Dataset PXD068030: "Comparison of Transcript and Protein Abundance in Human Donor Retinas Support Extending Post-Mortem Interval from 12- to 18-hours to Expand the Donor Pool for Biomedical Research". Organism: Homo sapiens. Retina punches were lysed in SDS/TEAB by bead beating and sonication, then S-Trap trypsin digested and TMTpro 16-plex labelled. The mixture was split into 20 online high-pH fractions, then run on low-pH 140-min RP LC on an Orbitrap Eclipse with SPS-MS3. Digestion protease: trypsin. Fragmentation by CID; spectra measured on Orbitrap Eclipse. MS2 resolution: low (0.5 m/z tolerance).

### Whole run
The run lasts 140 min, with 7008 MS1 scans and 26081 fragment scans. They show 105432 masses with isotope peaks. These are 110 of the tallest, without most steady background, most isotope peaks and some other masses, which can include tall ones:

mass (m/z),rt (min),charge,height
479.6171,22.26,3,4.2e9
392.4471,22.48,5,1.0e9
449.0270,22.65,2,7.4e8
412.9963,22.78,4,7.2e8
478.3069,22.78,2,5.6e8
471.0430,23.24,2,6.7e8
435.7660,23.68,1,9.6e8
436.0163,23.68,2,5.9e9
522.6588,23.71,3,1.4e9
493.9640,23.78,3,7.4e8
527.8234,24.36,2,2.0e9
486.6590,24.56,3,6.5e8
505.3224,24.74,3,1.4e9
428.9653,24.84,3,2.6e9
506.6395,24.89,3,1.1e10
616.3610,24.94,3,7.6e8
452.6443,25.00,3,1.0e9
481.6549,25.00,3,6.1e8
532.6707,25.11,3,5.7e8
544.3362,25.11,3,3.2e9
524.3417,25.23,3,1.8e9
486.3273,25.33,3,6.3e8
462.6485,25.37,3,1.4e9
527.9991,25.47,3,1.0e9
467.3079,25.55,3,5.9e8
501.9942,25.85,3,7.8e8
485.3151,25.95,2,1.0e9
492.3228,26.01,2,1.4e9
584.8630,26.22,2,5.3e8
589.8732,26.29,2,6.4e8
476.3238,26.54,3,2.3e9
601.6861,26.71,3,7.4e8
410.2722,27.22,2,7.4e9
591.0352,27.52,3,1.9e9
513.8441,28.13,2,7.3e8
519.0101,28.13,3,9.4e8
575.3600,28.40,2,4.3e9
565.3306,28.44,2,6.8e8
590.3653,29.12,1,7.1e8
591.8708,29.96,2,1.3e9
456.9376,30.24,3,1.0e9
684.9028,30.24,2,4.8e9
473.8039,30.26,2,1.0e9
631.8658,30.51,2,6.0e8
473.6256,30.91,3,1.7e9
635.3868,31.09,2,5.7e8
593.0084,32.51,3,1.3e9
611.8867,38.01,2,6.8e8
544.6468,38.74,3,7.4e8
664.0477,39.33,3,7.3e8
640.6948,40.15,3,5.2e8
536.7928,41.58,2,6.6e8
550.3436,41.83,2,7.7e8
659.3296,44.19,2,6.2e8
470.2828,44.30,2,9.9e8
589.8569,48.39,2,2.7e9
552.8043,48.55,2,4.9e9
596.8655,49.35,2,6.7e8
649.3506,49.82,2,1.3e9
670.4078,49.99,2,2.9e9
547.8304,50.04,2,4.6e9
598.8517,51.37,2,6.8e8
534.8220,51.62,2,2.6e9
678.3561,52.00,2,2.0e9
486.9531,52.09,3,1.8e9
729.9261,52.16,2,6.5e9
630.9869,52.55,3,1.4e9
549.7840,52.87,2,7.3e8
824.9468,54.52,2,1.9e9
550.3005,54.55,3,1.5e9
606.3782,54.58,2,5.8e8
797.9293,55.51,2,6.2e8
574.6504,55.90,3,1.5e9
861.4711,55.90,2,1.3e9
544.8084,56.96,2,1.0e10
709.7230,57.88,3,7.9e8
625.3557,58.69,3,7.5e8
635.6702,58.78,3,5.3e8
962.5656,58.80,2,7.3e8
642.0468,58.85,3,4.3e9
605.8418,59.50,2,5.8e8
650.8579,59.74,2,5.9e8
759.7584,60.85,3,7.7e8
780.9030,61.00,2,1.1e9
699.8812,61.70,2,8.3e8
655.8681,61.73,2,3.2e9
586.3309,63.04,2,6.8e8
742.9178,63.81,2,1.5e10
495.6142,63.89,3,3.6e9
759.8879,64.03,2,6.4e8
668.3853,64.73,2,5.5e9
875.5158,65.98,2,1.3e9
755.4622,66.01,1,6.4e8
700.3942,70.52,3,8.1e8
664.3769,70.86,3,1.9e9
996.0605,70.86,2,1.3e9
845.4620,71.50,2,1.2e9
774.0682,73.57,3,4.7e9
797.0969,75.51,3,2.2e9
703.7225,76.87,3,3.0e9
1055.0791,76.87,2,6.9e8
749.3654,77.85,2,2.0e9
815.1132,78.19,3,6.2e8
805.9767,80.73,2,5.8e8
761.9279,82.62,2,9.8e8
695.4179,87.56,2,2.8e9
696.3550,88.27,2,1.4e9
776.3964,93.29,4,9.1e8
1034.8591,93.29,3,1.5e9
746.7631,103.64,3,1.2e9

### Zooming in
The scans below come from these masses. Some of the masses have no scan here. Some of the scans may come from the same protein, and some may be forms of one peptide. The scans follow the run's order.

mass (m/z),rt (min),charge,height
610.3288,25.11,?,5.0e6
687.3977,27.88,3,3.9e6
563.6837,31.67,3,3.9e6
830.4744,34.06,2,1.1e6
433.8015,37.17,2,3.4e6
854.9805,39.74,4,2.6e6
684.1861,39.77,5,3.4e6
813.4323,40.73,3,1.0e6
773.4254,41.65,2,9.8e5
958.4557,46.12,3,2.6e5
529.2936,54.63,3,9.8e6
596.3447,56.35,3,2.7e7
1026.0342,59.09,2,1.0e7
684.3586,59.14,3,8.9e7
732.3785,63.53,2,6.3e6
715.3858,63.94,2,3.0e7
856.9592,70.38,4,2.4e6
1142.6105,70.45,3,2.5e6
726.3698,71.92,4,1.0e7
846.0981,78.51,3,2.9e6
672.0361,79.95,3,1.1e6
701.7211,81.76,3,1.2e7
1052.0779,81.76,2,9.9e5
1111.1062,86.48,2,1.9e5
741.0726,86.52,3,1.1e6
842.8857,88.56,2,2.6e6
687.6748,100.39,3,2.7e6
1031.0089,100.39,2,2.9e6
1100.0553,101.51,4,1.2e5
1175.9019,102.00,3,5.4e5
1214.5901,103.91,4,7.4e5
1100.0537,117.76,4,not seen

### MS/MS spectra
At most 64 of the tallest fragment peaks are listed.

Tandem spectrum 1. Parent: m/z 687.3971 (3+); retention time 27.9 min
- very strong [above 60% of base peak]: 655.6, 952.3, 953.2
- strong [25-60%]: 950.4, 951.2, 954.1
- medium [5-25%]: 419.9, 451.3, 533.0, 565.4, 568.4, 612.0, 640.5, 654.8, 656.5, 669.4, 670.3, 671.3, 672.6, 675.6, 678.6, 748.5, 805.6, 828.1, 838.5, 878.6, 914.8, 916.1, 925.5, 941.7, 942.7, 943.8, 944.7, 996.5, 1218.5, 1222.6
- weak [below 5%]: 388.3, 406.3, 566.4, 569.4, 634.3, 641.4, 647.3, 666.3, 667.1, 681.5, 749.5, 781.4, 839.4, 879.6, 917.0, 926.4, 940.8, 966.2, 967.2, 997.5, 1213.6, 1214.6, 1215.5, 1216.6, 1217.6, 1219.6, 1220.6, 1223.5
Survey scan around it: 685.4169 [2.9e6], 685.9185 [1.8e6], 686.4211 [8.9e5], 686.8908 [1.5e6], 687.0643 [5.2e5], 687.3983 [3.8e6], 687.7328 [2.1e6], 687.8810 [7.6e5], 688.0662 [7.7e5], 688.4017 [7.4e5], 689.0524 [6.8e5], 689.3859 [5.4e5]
Peptide: [TMTpro]-TK[TMTpro]PEASGSENK[TMTpro] (0.90)
From: Guanylate cyclase soluble subunit alpha-2 (GUCY1A2, P33402)
Marked peaks:
ion	m/z
y1+	451.3
y2+	565.4
y4+	781.4
y6+	925.5
y7+	996.5
y10++	828.1
b1+	406.3
b4++	533.0
b5++	568.4
b7++	640.5
b9++	748.5
b10++	805.6
y5++ or b2++	419.9
y9++ or b6++	612.0
y5+ or b2+	838.5
y2+ M+1	566.4
y6+ M+1	926.4
y7+ M+1	997.5

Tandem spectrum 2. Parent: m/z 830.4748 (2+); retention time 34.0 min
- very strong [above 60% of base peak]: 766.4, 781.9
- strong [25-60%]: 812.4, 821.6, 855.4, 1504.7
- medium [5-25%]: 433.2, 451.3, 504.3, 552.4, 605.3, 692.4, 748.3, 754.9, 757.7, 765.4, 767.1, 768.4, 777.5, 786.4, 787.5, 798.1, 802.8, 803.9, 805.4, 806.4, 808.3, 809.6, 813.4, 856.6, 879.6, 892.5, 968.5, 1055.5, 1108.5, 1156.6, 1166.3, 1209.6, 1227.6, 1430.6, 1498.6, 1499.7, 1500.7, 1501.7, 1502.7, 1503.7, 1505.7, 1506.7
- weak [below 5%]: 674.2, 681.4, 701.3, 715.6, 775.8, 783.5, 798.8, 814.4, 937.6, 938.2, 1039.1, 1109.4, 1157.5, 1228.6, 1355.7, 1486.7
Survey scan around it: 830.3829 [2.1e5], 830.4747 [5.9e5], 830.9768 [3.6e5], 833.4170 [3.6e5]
Peptide: [TMTpro]-QATSISSETK[TMTpro] (0.99)
From: DNA mismatch repair protein Msh6 (MSH6, P52701)
Marked peaks:
ion	m/z
y1+	451.3
y2+	552.4
y3+	681.4
y4+	768.4
y5+	855.4
y6+	968.5
y7+	1055.5
y8+	1156.6
y9+	1227.6
b1+	433.2
b2+	504.3
b3+	605.3
b4+	692.4
b5+	805.4
b6+	892.5
b8+	1108.5
b9+	1209.6
b4-H2O+	674.2
b5-H2O+	787.5
a5+	777.5
precursor-H2O++	821.6
b5+ M+1	806.4
y5+ M+1	856.6
b8+ M+1	1109.4
y8+ M+1	1157.5
y9+ M+1	1228.6

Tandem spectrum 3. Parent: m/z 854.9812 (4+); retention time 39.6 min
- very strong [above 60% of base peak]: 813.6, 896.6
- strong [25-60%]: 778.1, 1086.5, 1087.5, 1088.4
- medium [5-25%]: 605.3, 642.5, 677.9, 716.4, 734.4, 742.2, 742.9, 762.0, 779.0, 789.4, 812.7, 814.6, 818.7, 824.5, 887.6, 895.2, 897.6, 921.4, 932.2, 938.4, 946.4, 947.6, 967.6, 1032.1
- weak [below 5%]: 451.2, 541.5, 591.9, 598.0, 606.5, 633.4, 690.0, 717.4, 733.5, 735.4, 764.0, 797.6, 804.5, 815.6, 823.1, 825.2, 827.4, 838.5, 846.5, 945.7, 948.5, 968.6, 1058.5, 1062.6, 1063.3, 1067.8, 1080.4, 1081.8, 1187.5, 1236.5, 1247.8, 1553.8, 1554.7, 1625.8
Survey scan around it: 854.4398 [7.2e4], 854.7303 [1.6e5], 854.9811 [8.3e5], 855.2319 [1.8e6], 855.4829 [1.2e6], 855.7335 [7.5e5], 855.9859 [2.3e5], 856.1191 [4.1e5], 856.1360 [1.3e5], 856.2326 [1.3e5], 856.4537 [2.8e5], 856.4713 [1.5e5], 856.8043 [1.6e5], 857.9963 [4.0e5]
Peptide: [TMTpro]-K[TMTpro]GEGTTTAEAAPATGSK[TMTpro]PDEPGK[TMTpro] (0.99)
From: Neuromodulin (GAP43, P17677)
Marked peaks:
ion	m/z
y1+	451.2
y3+	605.3
y4+	734.4
y6+	946.4
y7++	690.0
y9++	762.0
y10++	812.7
y12++	896.6
y13++	932.2
y15++	1032.1
y16++	1067.8
y20++	1247.8
b5++	541.5
b7++	642.5
b8++	677.9
b9++	742.2
b10++	778.1
b11+	1625.8
b11++	813.6
b17++	1236.5
b17+++	824.5
b19+++	895.2
b20+++	938.4
y4-H2O+	716.4
b11-H2O++	804.5
y14++ or b15-H2O++	967.6
y3+ M+1	606.5
y4+ M+1	735.4
y6+ M+1	947.6

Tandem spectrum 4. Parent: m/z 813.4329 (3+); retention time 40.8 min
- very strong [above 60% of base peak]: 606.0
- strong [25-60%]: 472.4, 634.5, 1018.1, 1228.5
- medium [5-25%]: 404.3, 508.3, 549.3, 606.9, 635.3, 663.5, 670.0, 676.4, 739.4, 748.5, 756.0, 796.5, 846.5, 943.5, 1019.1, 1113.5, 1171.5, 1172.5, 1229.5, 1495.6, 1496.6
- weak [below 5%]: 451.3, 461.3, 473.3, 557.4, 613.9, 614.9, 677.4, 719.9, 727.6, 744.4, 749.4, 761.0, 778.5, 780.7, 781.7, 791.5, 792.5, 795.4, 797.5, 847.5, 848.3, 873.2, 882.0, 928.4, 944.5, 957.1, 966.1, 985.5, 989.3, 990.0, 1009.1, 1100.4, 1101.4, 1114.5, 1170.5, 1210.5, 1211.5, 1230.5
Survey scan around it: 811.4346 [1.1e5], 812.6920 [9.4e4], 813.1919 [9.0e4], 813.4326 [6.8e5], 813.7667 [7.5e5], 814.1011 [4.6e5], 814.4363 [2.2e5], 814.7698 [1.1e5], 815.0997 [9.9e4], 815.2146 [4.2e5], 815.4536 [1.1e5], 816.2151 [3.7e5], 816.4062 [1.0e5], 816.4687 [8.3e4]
Peptide: no reliable match

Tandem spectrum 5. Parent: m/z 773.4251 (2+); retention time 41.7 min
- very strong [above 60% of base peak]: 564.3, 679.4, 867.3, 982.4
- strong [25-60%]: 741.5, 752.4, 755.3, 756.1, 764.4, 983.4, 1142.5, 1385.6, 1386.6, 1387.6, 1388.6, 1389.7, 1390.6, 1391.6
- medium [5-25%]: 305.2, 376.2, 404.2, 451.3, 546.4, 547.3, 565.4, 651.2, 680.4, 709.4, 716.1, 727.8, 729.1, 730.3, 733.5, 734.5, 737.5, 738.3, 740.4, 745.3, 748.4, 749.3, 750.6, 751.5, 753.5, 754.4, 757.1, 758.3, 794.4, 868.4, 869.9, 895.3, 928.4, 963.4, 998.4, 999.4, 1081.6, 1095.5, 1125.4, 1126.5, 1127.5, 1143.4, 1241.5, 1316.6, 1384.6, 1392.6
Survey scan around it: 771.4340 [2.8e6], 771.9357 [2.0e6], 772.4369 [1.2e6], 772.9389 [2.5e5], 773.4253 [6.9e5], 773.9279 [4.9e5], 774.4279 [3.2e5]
Peptide: [TMTpro]-VC[Carbamidomethyl]STN[Deamidated]DLK[TMTpro] (0.98)
From: Poly [ADP-ribose] polymerase 1 (PARP1, P09874)
Marked peaks:
ion	m/z
y1+	451.3
y2+	564.3
y3+	679.4
y4+	794.4
y5+	895.3
y7+	1142.5
b1+	404.2
b3+	651.2
b4+	752.4
b5+	867.3
b7+	1095.5
y2-NH3+	547.3
y7-NH3+	1125.4
a1+	376.2
b6+ or y6+	982.4
precursor-H2O++	764.4
y2+ M+1	565.4
y3+ M+1	680.4
b4+ M+1	753.5
b5+ M+1	868.4
y7-NH3+ M+1	1126.5
y7+ M+1	1143.4

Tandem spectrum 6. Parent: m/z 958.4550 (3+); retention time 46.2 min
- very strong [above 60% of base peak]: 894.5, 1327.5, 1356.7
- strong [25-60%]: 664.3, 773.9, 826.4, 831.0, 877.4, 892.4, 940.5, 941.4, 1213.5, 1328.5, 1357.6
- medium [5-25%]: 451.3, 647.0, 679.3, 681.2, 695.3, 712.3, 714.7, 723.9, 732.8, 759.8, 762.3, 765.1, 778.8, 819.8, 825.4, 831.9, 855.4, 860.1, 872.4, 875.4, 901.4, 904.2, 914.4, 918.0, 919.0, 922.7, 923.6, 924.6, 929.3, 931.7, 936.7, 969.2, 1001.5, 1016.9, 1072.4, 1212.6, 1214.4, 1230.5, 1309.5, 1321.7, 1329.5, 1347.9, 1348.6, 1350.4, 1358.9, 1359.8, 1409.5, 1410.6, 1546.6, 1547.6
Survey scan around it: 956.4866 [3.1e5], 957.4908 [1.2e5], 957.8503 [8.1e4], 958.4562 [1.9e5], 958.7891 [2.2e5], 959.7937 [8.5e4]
Peptide: [TMTpro]-SC[Carbamidomethyl]ESNSPFPVHPGTAEC[Carbamidomethyl]C[Carbamidomethyl]TK[TMTpro] (0.99)
From: Vitamin D-binding protein (GC, P02774)
Marked peaks:
ion	m/z
y1+	451.3
y3+	712.3
y4+	872.4
y6+	1072.4
y8+	1230.5
y9+	1327.5
y9++	664.3
y10++	732.8
y12++	831.0
y13++	904.2
b3+	681.2
b6+	969.2
b8+	1213.5
b10+	1409.5
b11+	1546.6
b11++	773.9
b14++	901.4
b15++	936.7
y3-NH3+	695.3
y4-NH3+	855.4
y9-H2O+	1309.5
y10-H2O++	723.9
b14-H2O++	892.4
b16++ or y5+	1001.5
b8+ M+1	1214.4
y9+ M+1	1328.5
b10+ M+1	1410.6
b11+ M+1	1547.6

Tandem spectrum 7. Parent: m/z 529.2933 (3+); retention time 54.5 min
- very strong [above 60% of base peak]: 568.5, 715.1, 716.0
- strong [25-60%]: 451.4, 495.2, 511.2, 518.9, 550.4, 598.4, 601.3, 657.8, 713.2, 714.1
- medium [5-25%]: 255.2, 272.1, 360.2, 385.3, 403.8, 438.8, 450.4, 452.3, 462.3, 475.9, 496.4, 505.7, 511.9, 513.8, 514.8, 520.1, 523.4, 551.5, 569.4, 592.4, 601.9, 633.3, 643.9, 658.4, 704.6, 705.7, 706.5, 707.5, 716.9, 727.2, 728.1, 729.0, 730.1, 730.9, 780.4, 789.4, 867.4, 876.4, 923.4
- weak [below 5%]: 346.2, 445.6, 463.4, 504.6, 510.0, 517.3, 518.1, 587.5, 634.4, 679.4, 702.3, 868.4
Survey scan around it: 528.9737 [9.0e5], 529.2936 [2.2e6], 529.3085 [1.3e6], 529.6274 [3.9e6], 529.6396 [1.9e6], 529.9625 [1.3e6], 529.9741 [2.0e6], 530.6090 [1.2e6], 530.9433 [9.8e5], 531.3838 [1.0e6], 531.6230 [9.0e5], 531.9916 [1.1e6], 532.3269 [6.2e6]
Peptide: [TMTpro]-REESFTFIPR (0.99)
From: Guanylate cyclase soluble subunit alpha-2 (GUCY1A2, P33402)
Marked peaks:
ion	m/z
y2+	272.1
y3+	385.3
y5+	633.3
y6+	780.4
y7+	867.4
b3++	360.2
b4++	403.8
b7++	601.3
b8++	657.8
b9++	706.5
y2-NH3+	255.2
b3-NH3+	702.3
b4-NH3+	789.4
b6-H2O++	518.9
precursor-H2O+++	523.4
y5+ M+1	634.4
y7+ M+1	868.4

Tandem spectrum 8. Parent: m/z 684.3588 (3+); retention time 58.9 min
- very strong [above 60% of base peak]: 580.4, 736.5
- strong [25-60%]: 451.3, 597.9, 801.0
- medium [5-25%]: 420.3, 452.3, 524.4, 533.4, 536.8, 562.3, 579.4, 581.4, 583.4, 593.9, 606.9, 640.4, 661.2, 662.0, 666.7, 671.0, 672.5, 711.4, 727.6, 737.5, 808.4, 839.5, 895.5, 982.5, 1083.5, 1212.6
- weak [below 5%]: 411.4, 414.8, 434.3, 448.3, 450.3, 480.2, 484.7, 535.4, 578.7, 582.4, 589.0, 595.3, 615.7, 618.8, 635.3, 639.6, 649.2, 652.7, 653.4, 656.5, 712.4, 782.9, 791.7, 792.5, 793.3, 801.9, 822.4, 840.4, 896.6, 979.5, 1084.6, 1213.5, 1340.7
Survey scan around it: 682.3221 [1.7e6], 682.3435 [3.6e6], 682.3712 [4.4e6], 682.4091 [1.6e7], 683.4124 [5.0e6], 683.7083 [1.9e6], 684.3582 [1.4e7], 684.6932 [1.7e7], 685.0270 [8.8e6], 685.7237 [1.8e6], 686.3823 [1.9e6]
Peptide: [TMTpro]-ELNFSSTEQMEK[TMTpro] (0.99)
From: Retinal rod rhodopsin-sensitive cGMP 3',5'-cyclic phosphodiesterase subunit delta (PDE6D, O43924)
Marked peaks:
ion	m/z
y1+	451.3
y2+	580.4
y3+	711.4
y4+	839.5
y6++	535.4
b4+	808.4
b5+	895.5
b6+	982.5
b7+	1083.5
b8+	1212.6
b8++	606.9
b9+	1340.7
b9++	671.0
b10++	736.5
b11++	801.0
y2-H2O+	562.3
y4-NH3+	822.4
b7-H2O++	533.4
b8-H2O++	597.9
b9-H2O++	662.0
y1+ M+1	452.3
y2+ M+1	581.4
y3+ M+1	712.4
y4+ M+1	840.4
b5+ M+1	896.6
b7+ M+1	1084.6
b8+ M+1	1213.5

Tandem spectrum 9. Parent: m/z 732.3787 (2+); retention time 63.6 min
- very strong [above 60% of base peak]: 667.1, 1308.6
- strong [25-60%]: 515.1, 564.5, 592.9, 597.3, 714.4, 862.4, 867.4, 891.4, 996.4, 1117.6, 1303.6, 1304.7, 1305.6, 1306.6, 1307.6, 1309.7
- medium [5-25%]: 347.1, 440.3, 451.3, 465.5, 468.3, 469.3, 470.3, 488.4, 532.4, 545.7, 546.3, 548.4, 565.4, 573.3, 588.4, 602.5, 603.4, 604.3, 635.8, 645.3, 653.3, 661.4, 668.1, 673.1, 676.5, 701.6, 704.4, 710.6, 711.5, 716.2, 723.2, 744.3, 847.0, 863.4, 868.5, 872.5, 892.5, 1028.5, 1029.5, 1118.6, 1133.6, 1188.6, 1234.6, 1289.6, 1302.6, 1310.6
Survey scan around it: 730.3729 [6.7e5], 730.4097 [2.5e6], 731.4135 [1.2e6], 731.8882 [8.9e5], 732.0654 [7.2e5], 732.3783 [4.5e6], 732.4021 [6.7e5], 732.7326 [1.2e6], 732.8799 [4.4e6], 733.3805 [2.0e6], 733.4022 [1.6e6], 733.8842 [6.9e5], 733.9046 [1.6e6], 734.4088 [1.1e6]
Peptide: [TMTpro]-YEFFPEATR (0.99)
From: F-box only protein 38 (FBXO38, Q6PIJ6)
Marked peaks:
ion	m/z
y3+	347.1
y5+	573.3
y7+	867.4
y8+	996.4
b1+	468.3
b2+	597.3
b3+	744.3
b4+	891.4
b6+	1117.6
b7+	1188.6
b8+	1289.6
a1+	440.3
a3+	716.2
precursor-H2O++	723.2
y7+ M+1	868.5
b4+ M+1	892.5
b6+ M+1	1118.6

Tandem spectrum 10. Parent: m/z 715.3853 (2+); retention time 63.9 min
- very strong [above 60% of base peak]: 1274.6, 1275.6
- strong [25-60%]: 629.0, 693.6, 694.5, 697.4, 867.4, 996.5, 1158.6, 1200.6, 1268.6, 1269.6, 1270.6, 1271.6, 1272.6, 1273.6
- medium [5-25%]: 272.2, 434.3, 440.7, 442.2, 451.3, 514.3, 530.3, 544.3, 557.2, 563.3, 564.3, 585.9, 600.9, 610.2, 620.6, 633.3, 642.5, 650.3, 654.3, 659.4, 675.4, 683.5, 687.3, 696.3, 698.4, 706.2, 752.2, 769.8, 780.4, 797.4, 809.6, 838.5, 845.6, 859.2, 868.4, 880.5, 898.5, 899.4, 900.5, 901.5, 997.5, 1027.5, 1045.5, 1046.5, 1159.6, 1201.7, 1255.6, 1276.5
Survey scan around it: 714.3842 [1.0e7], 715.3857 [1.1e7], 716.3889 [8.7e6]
Against scan 7, the neutral mass is about 156.10 Da lighter. Recurring here: scan 7's y2+, y5+, y6+ and y7+.
Peptide: [TMTpro]-EESFTFIPR (0.99)
From: Guanylate cyclase soluble subunit alpha-2 (GUCY1A2, P33402)
Marked peaks:
ion	m/z
y2+	272.2
y5+	633.3
y6+	780.4
y7+	867.4
y8+	996.5
b1+	434.3
b2+	563.3
b3+	650.3
b4+	797.4
b5+	898.5
b6+	1045.5
b7+	1158.6
b8+	1255.6
b5-H2O+	880.5
b6-H2O+	1027.5
b2+ M+1	564.3
y7+ M+1	868.4
b5+ M+1	899.4
y8+ M+1	997.5
b6+ M+1	1046.5
b7+ M+1	1159.6

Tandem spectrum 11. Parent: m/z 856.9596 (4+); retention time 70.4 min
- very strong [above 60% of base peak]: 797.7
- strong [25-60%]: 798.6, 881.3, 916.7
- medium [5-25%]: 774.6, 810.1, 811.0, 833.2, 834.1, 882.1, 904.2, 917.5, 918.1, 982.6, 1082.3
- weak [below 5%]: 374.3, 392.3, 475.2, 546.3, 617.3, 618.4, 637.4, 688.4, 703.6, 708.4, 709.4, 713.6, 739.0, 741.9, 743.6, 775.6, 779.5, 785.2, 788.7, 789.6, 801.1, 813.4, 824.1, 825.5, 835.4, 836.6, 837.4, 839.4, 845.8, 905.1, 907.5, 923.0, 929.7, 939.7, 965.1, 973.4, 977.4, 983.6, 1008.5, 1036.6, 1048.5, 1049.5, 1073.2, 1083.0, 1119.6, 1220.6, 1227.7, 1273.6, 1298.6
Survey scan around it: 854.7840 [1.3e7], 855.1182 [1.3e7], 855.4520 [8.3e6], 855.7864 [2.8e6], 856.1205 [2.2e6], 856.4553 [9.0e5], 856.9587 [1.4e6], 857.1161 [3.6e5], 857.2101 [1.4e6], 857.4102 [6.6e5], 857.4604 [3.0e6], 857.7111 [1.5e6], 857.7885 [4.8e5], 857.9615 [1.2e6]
Peptide: [TMTpro]-SPPGPLEPSPAAAAAAAAPAPTPAASAAAAAATAGAR (0.90)
From: Guanylate cyclase soluble subunit alpha-2 (GUCY1A2, P33402)
Marked peaks:
ion	m/z
y5+	475.2
y6+	546.3
y17++	713.6
y19++	797.7
y20++	833.2
y22++	904.2
b1+	392.3
b7+	982.6
b14++	774.6
b15++	810.1
b17++	881.3
b18++	916.7
b19++	965.1
y19-H2O++	788.7
b7+ M+1	983.6

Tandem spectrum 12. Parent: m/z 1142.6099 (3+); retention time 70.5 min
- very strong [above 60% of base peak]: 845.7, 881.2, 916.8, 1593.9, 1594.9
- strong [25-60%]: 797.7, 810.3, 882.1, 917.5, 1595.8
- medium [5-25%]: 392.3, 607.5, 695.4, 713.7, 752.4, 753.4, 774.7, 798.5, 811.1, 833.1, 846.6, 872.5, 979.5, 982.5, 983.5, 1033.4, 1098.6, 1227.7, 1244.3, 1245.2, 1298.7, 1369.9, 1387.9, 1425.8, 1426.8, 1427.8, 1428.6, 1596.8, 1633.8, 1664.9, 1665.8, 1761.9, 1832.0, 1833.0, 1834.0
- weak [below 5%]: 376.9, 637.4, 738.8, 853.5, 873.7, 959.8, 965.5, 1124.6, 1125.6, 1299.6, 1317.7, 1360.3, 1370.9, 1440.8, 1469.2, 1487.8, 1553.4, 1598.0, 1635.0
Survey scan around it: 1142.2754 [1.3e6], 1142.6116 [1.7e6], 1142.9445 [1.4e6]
Peptide: [TMTpro]-SPPGPLEPSPAAAAAAAAPAPTPAASAAAAAATAGAR isolated at M+1 (0.60)
From: Guanylate cyclase soluble subunit alpha-2 (GUCY1A2, P33402), if the peptide is right
Marked peaks:
ion	m/z
y15+	1227.7
y17+	1425.8
y19+	1593.9
y19++	797.7
y20+	1664.9
y20++	833.1
b1+	392.3
b6+	853.5
b7+	982.5
b14++	774.7
b16++	845.7
b17++	881.2
b18+	1832.0
b18++	916.8
b29-H2O++	1360.3
b7+ M+1	983.5
y20+ M+1	1665.8

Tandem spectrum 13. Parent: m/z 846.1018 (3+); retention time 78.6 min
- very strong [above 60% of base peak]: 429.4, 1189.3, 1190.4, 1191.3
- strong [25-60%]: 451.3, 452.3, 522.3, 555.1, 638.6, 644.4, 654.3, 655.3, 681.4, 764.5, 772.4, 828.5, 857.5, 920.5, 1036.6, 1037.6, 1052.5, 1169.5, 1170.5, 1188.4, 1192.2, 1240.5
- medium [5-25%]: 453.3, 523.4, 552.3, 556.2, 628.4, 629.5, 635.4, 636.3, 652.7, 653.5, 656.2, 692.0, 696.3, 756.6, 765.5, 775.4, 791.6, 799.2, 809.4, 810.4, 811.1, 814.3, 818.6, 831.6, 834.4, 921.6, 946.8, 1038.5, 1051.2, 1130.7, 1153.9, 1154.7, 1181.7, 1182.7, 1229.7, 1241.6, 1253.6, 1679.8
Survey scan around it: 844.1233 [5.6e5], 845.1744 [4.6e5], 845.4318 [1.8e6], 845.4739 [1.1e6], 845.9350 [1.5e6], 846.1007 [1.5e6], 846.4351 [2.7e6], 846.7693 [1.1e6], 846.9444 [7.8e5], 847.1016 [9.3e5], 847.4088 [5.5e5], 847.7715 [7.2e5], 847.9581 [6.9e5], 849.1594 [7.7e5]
Peptide: [TMTpro]-MMELSEEVLTPDGRPIQMR (0.99)
From: Guanylate cyclase soluble subunit alpha-2 (GUCY1A2, P33402)
Marked peaks:
ion	m/z
y5+	644.4
y7+	857.5
y7++	429.4
y10+	1170.5
y12++	692.0
y13++	756.6
y18++	1051.2
b3+	696.3
b4+	809.4
b7+	1154.7
b8+	1253.6
b12+	1679.8
b14++	946.8
b18++	1181.7
b12-H2O++	831.6
b16++ or y9-NH3+	1052.5

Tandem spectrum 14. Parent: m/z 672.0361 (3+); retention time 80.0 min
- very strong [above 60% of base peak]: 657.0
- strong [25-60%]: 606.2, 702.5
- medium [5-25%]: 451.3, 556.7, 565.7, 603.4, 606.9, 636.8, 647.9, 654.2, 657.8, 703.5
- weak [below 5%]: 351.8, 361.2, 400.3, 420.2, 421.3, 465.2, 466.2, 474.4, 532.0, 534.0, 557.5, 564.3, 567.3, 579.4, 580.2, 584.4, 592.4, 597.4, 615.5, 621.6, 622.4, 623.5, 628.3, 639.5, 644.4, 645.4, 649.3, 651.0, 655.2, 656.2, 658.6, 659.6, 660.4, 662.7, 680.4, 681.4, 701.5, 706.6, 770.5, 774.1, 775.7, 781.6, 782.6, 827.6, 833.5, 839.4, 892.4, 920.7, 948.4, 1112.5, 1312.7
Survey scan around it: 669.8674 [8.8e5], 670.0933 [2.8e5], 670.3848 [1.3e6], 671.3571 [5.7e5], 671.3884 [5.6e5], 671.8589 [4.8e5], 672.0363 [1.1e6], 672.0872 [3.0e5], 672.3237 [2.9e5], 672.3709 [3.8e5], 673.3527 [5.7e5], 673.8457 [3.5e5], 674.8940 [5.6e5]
Peptide: [TMTpro]-QGIVPPGLTEN[Deamidated]ELWR (0.75)
From: Sideroflexin-1 (SFXN1, Q9H9B4), if the peptide is right
Marked peaks:
ion	m/z
y2+	361.2
y7+	948.4
y11+	1312.7
y11++	657.0
b4+	702.5
b8++	534.0
b9++	584.4
b13++	827.6
b14++	920.7
b4+ M+1	703.5

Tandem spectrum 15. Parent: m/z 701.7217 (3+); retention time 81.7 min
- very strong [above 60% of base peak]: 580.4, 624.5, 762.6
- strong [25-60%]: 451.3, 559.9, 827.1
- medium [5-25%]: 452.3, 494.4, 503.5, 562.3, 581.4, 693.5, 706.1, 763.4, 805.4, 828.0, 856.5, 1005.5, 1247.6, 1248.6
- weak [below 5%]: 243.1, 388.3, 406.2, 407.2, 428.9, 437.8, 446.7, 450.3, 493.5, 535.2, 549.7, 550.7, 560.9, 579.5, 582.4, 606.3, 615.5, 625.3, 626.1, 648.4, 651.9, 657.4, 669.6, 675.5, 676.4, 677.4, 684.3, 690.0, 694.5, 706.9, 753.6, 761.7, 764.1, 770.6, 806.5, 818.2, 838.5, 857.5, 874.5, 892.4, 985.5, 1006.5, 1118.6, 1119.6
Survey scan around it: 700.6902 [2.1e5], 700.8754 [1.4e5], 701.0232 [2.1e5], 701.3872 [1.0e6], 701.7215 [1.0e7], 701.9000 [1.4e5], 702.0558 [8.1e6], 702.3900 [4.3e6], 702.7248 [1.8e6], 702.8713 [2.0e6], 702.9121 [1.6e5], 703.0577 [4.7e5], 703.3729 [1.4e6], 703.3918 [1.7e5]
Peptide: [TMTpro]-ENEQSLLEYLEK[TMTpro] (0.99)
From: DNA mismatch repair protein Msh6 (MSH6, P52701)
Marked peaks:
ion	m/z
y1+	451.3
y2+	580.4
y3+	693.5
y4+	856.5
y4++	428.9
y5+	985.5
y5++	493.5
b3+	677.4
b4+	805.4
b5+	892.4
b6+	1005.5
b6++	503.5
b7+	1118.6
b7++	559.9
b8+	1247.6
b8++	624.5
b9++	706.1
b10++	762.6
b11++	827.1
y2-H2O+	562.3
y3-H2O+	675.5
b5-H2O+	874.5
b6-H2O++	494.4
b8-H2O++	615.5
a1+	406.2
y1+ M+1	452.3
y2+ M+1	581.4
y3-H2O+ M+1	676.4
y3+ M+1	694.5
b4+ M+1	806.5
y4+ M+1	857.5
b6+ M+1	1006.5
b7+ M+1	1119.6
b8+ M+1	1248.6

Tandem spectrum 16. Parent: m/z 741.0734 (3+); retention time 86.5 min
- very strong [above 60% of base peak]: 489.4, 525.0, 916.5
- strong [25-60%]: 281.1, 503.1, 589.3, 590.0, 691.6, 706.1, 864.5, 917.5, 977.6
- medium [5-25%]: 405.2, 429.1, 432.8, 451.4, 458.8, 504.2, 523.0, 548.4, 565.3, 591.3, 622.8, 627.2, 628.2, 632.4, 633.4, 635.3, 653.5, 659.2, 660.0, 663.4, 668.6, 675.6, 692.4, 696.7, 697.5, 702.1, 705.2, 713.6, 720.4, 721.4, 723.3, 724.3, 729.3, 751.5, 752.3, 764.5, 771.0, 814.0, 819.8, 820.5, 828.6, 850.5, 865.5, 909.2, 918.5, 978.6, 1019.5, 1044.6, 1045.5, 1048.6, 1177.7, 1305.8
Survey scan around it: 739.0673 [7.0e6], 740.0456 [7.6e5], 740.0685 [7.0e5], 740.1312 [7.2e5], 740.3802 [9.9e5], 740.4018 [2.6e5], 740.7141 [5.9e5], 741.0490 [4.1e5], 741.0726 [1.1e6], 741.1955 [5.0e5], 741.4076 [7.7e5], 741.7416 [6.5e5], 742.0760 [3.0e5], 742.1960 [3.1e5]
Peptide: [TMTpro]-FAIDLIAEQPVSEVETR (0.99)
From: NADH dehydrogenase [ubiquinone] iron-sulfur protein 6, mitochondrial (NDUFS6, O75380)
Marked peaks:
ion	m/z
y3+	405.2
y5+	633.4
y6+	720.4
y8+	916.5
y8++	458.8
y9+	1044.6
y9++	523.0
y11++	622.8
b4+	751.5
b5+	864.5
b6+	977.6
b6++	489.4
b7+	1048.6
b7++	525.0
b8+	1177.7
b8++	589.3
b9+	1305.8
b9++	653.5
b10++	702.1
b14++	909.2
y6+ M+1	721.4
b5+ M+1	865.5
y8+ M+1	917.5
b6+ M+1	978.6
y9+ M+1	1045.5

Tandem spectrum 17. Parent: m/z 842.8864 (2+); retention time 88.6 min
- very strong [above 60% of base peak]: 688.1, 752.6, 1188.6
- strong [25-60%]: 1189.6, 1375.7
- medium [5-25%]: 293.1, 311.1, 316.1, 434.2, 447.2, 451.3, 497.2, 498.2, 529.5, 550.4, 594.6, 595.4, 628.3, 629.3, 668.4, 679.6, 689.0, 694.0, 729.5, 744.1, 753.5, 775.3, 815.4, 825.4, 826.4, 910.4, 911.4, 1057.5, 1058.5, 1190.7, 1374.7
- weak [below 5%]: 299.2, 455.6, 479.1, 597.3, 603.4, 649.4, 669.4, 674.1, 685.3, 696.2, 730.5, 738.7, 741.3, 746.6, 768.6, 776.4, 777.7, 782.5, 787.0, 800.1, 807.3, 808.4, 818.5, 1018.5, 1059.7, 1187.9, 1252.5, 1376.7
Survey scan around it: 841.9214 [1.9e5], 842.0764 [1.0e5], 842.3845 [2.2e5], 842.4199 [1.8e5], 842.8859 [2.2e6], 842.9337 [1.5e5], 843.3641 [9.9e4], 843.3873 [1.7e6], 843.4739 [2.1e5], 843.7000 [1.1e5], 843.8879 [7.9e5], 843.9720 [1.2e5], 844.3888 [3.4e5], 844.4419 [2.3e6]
Peptide: [TMTpro]-EYANQFMWEY (0.99)
From: Vitamin D-binding protein (GC, P02774)
Marked peaks:
ion	m/z
y2+	311.1
y3+	497.2
y4+	628.3
y5+	775.3
b1+	434.2
b2+	597.3
b3+	668.4
b4+	782.5
b5+	910.4
b6+	1057.5
b7+	1188.6
b8+	1374.7
y2-H2O+	293.1
y3-H2O+	479.1
y3+ M+1	498.2
b3+ M+1	669.4
b5+ M+1	911.4
b7+ M+1	1189.6

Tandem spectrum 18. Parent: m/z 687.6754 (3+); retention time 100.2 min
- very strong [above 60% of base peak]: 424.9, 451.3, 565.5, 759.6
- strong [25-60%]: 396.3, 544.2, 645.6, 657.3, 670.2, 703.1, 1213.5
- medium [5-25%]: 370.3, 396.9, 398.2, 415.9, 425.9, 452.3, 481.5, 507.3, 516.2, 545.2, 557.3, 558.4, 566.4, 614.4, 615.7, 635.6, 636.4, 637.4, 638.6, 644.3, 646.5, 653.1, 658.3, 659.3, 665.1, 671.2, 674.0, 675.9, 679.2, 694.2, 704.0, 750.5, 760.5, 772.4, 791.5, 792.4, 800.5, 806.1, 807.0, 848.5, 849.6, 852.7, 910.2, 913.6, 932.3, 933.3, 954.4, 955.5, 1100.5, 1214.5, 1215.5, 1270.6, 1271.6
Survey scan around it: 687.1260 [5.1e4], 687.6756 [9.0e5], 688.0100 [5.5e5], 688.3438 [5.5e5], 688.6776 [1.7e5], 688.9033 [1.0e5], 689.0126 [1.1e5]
Peptide: [Acetyl]-AEDWLDC[Carbamidomethyl]PALGPGWK[TMTpro] (0.99)
From: Methyl-CpG-binding domain protein 1 (MBD1, Q9UIS9)
Marked peaks:
ion	m/z
y1+	451.3
y2+	637.4
y4+	791.5
y4++	396.3
y5+	848.5
y5++	424.9
y6++	481.5
y8++	565.5
y9++	645.6
y10++	703.1
y11++	759.6
y12++	852.7
y13++	910.2
b4+	544.2
b5+	657.3
b6+	772.4
b7+	932.3
b9+	1100.5
b10+	1213.5
b11+	1270.6
b14++	806.1
y11-H2O++	750.5
a4+	516.2
y1+ M+1	452.3
b4+ M+1	545.2
b5+ M+1	658.3
y4+ M+1	792.4
y5+ M+1	849.6
b7+ M+1	933.3
b10+ M+1	1214.5
b11+ M+1	1271.6

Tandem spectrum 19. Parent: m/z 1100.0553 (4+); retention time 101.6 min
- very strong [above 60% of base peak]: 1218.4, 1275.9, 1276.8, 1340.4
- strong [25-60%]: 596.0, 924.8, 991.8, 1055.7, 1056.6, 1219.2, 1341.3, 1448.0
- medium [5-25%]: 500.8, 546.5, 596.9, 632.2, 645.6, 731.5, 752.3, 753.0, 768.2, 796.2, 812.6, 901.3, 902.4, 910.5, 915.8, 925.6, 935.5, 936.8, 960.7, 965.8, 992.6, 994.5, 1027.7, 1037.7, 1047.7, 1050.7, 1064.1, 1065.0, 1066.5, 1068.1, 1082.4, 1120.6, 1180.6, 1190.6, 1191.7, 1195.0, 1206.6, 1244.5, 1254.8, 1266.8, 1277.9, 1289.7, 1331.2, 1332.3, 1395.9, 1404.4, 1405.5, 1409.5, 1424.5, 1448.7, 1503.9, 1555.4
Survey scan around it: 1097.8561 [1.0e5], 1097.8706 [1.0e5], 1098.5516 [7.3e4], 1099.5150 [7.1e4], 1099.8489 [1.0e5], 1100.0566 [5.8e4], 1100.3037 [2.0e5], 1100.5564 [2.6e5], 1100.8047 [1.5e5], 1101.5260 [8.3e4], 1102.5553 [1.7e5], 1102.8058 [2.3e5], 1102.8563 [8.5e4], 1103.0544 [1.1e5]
Peptide: [TMTpro]-TPEVTC[Carbamidomethyl]VVVDVSQEDPEVQFNWYVDGVEVHNAK[TMTpro] (0.99)
From: Immunoglobulin heavy constant gamma 4 (IGHG4, P01861)
Marked peaks:
ion	m/z
y11++	768.2
y14++	991.8
y15++	1055.7
y18++	1218.4
y18+++	812.6
y19++	1275.9
y20++	1340.4
y21++	1404.4
y21+++	936.8
y22++	1448.0
y22+++	965.8
b3+	632.2
b4+	731.5
b8+	1190.6
b8++	596.0
b9+	1289.7
b11+	1503.9
b14++	924.8

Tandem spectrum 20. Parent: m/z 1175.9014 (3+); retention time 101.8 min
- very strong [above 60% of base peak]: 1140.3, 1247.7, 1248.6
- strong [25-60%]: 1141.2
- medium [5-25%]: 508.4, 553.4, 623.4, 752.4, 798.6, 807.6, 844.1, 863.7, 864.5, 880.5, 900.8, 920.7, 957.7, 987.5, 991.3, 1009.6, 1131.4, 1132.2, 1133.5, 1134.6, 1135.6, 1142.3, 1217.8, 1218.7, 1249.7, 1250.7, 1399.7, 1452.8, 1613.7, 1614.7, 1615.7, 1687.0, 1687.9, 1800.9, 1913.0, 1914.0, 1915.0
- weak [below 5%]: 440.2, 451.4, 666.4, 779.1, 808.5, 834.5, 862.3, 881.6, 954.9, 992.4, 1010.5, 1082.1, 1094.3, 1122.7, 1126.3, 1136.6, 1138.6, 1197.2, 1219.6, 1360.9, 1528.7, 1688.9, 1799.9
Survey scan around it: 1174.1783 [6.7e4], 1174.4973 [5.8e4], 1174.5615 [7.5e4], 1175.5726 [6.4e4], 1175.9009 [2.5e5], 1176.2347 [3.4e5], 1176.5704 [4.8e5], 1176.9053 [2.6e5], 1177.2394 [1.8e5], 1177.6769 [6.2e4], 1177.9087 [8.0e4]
Peptide: [TMTpro]-TFFGDDFIPNDILIGC[Carbamidomethyl]EEEEQEN[Deamidated]GK[TMTpro] (0.98)
From: DNA mismatch repair protein Msh6 (MSH6, P52701)
Marked peaks:
ion	m/z
y1+	451.4
y2+	508.4
y3+	623.4
y4+	752.4
y5+	880.5
y6+	1009.6
y7+	1138.6
y11+	1613.7
y11++	807.6
y13++	920.7
y17++	1140.3
b2+	553.4
b6+	987.5
b7+	1134.6
b8+	1247.7
b12+	1687.0
b12++	844.1
b13+	1799.9
b13++	900.8
b14+	1913.0
y5+ M+1	881.6
y6+ M+1	1010.5
b7+ M+1	1135.6
b8+ M+1	1248.6

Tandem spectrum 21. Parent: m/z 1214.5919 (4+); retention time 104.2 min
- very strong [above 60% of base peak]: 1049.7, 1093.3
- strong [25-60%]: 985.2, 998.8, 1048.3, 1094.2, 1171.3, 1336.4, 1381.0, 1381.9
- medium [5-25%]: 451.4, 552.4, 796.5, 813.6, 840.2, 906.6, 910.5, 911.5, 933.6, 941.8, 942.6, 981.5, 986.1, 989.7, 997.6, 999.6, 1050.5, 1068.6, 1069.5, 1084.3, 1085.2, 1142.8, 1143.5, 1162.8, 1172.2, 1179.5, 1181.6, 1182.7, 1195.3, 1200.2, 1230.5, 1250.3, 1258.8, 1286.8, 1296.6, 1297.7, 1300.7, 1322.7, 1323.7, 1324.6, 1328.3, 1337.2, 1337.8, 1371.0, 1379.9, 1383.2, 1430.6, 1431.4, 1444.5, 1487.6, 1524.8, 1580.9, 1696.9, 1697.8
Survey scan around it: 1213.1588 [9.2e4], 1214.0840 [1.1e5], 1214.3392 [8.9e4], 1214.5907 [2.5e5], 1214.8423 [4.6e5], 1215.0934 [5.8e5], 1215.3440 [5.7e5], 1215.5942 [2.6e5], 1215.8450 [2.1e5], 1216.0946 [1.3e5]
Peptide: not identified

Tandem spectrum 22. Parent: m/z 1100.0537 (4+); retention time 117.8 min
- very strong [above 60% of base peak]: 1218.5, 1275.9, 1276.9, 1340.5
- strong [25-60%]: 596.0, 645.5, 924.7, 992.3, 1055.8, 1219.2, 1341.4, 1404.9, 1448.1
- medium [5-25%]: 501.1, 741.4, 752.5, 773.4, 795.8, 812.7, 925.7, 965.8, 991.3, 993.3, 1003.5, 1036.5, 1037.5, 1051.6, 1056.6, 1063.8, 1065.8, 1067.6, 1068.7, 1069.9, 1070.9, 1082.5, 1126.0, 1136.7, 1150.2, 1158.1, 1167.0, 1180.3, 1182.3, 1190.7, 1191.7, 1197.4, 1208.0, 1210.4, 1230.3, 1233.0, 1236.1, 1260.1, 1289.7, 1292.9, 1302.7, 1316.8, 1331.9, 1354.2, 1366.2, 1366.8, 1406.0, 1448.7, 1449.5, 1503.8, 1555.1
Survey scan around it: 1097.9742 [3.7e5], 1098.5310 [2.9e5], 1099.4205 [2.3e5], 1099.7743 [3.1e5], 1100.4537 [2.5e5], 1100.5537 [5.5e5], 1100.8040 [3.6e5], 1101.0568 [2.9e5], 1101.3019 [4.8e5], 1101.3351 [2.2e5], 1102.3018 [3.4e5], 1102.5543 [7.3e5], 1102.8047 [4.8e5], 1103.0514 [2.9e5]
Same precursor as scan 19, but 16 min later. Recurring here: scan 19's b14++, y15++, y18++, y18+++, y19++, y20++, y22++ and y22+++.
Peptide: [TMTpro]-TPEVTC[Carbamidomethyl]VVVDVSQEDPEVQFNWYVDGVEVHNAK[TMTpro] (0.90)
From: Immunoglobulin heavy constant gamma 4 (IGHG4, P01861)
Marked peaks:
ion	m/z
y4+	773.4
y15++	1055.8
y18++	1218.5
y18+++	812.7
y19++	1275.9
y20++	1340.5
y22++	1448.1
y22+++	965.8
y24++	1555.1
b8+	1190.7
b8++	596.0
b9+	1289.7
b11+	1503.8
b14++	924.7

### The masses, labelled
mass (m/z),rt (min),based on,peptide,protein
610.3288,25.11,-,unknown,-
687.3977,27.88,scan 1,[TMTpro]-TK[TMTpro]PEASGSENK[TMTpro],GUCY1A2
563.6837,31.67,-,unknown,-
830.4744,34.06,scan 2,[TMTpro]-QATSISSETK[TMTpro],MSH6
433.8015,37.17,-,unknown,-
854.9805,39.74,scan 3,[TMTpro]-K[TMTpro]GEGTTTAEAAPATGSK[TMTpro]PDEPGK[TMTpro],GAP43
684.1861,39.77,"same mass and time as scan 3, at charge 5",[TMTpro]-K[TMTpro]GEGTTTAEAAPATGSK[TMTpro]PDEPGK[TMTpro],GAP43
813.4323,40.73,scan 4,unknown,-
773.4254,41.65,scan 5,[TMTpro]-VC[Carbamidomethyl]STN[Deamidated]DLK[TMTpro],PARP1
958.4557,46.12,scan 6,[TMTpro]-SC[Carbamidomethyl]ESNSPFPVHPGTAEC[Carbamidomethyl]C[Carbamidomethyl]TK[TMTpro],GC
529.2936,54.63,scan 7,[TMTpro]-REESFTFIPR,GUCY1A2
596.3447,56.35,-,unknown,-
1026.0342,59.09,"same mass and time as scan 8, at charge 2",[TMTpro]-ELNFSSTEQMEK[TMTpro],PDE6D
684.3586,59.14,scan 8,[TMTpro]-ELNFSSTEQMEK[TMTpro],PDE6D
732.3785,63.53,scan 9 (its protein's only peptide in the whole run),[TMTpro]-YEFFPEATR,FBXO38 (rests on one peptide)
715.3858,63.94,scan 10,[TMTpro]-EESFTFIPR,GUCY1A2
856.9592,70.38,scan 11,[TMTpro]-SPPGPLEPSPAAAAAAAAPAPTPAASAAAAAATAGAR,GUCY1A2
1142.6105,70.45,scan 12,[TMTpro]-SPPGPLEPSPAAAAAAAAPAPTPAASAAAAAATAGAR isolated at M+1 (uncertain),"GUCY1A2, if the peptide is right"
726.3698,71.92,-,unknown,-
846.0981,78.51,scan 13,[TMTpro]-MMELSEEVLTPDGRPIQMR,GUCY1A2
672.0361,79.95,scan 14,[TMTpro]-QGIVPPGLTEN[Deamidated]ELWR (uncertain),"SFXN1, if the peptide is right"
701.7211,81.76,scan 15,[TMTpro]-ENEQSLLEYLEK[TMTpro],MSH6
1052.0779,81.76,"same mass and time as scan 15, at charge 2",[TMTpro]-ENEQSLLEYLEK[TMTpro],MSH6
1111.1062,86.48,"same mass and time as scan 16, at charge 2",[TMTpro]-FAIDLIAEQPVSEVETR,NDUFS6
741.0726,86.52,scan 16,[TMTpro]-FAIDLIAEQPVSEVETR,NDUFS6
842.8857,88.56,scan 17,[TMTpro]-EYANQFMWEY,GC
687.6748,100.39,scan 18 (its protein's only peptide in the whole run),[Acetyl]-AEDWLDC[Carbamidomethyl]PALGPGWK[TMTpro],MBD1 (rests on one peptide)
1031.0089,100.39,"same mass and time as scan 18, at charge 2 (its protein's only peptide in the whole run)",[Acetyl]-AEDWLDC[Carbamidomethyl]PALGPGWK[TMTpro],MBD1 (rests on one peptide)
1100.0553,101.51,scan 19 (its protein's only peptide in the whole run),[TMTpro]-TPEVTC[Carbamidomethyl]VVVDVSQEDPEVQFNWYVDGVEVHNAK[TMTpro],IGHG4 (rests on one peptide)
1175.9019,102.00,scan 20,[TMTpro]-TFFGDDFIPNDILIGC[Carbamidomethyl]EEEEQEN[Deamidated]GK[TMTpro],MSH6
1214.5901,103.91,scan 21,unknown,-
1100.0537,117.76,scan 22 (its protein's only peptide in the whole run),[TMTpro]-TPEVTC[Carbamidomethyl]VVVDVSQEDPEVQFNWYVDGVEVHNAK[TMTpro],IGHG4 (rests on one peptide)

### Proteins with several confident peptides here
- Scans 1, 7, 10, 11 and 13: 5 peptides of Guanylate cyclase soluble subunit alpha-2 (GUCY1A2, P33402). These scans cover residues 41-77, 390-400, 596-614 and 668-677 of its 732 residues. Scan 12 may belong here too.
- Scans 2, 15 and 20: 3 peptides of DNA mismatch repair protein Msh6 (MSH6, P52701). These scans cover residues 325-334, 946-957 and 1102-1126 of its 1360 residues.
- Scans 6 and 17: 2 peptides of Vitamin D-binding protein (GC, P02774). These scans cover residues 95-114 and 154-163 of its 474 residues.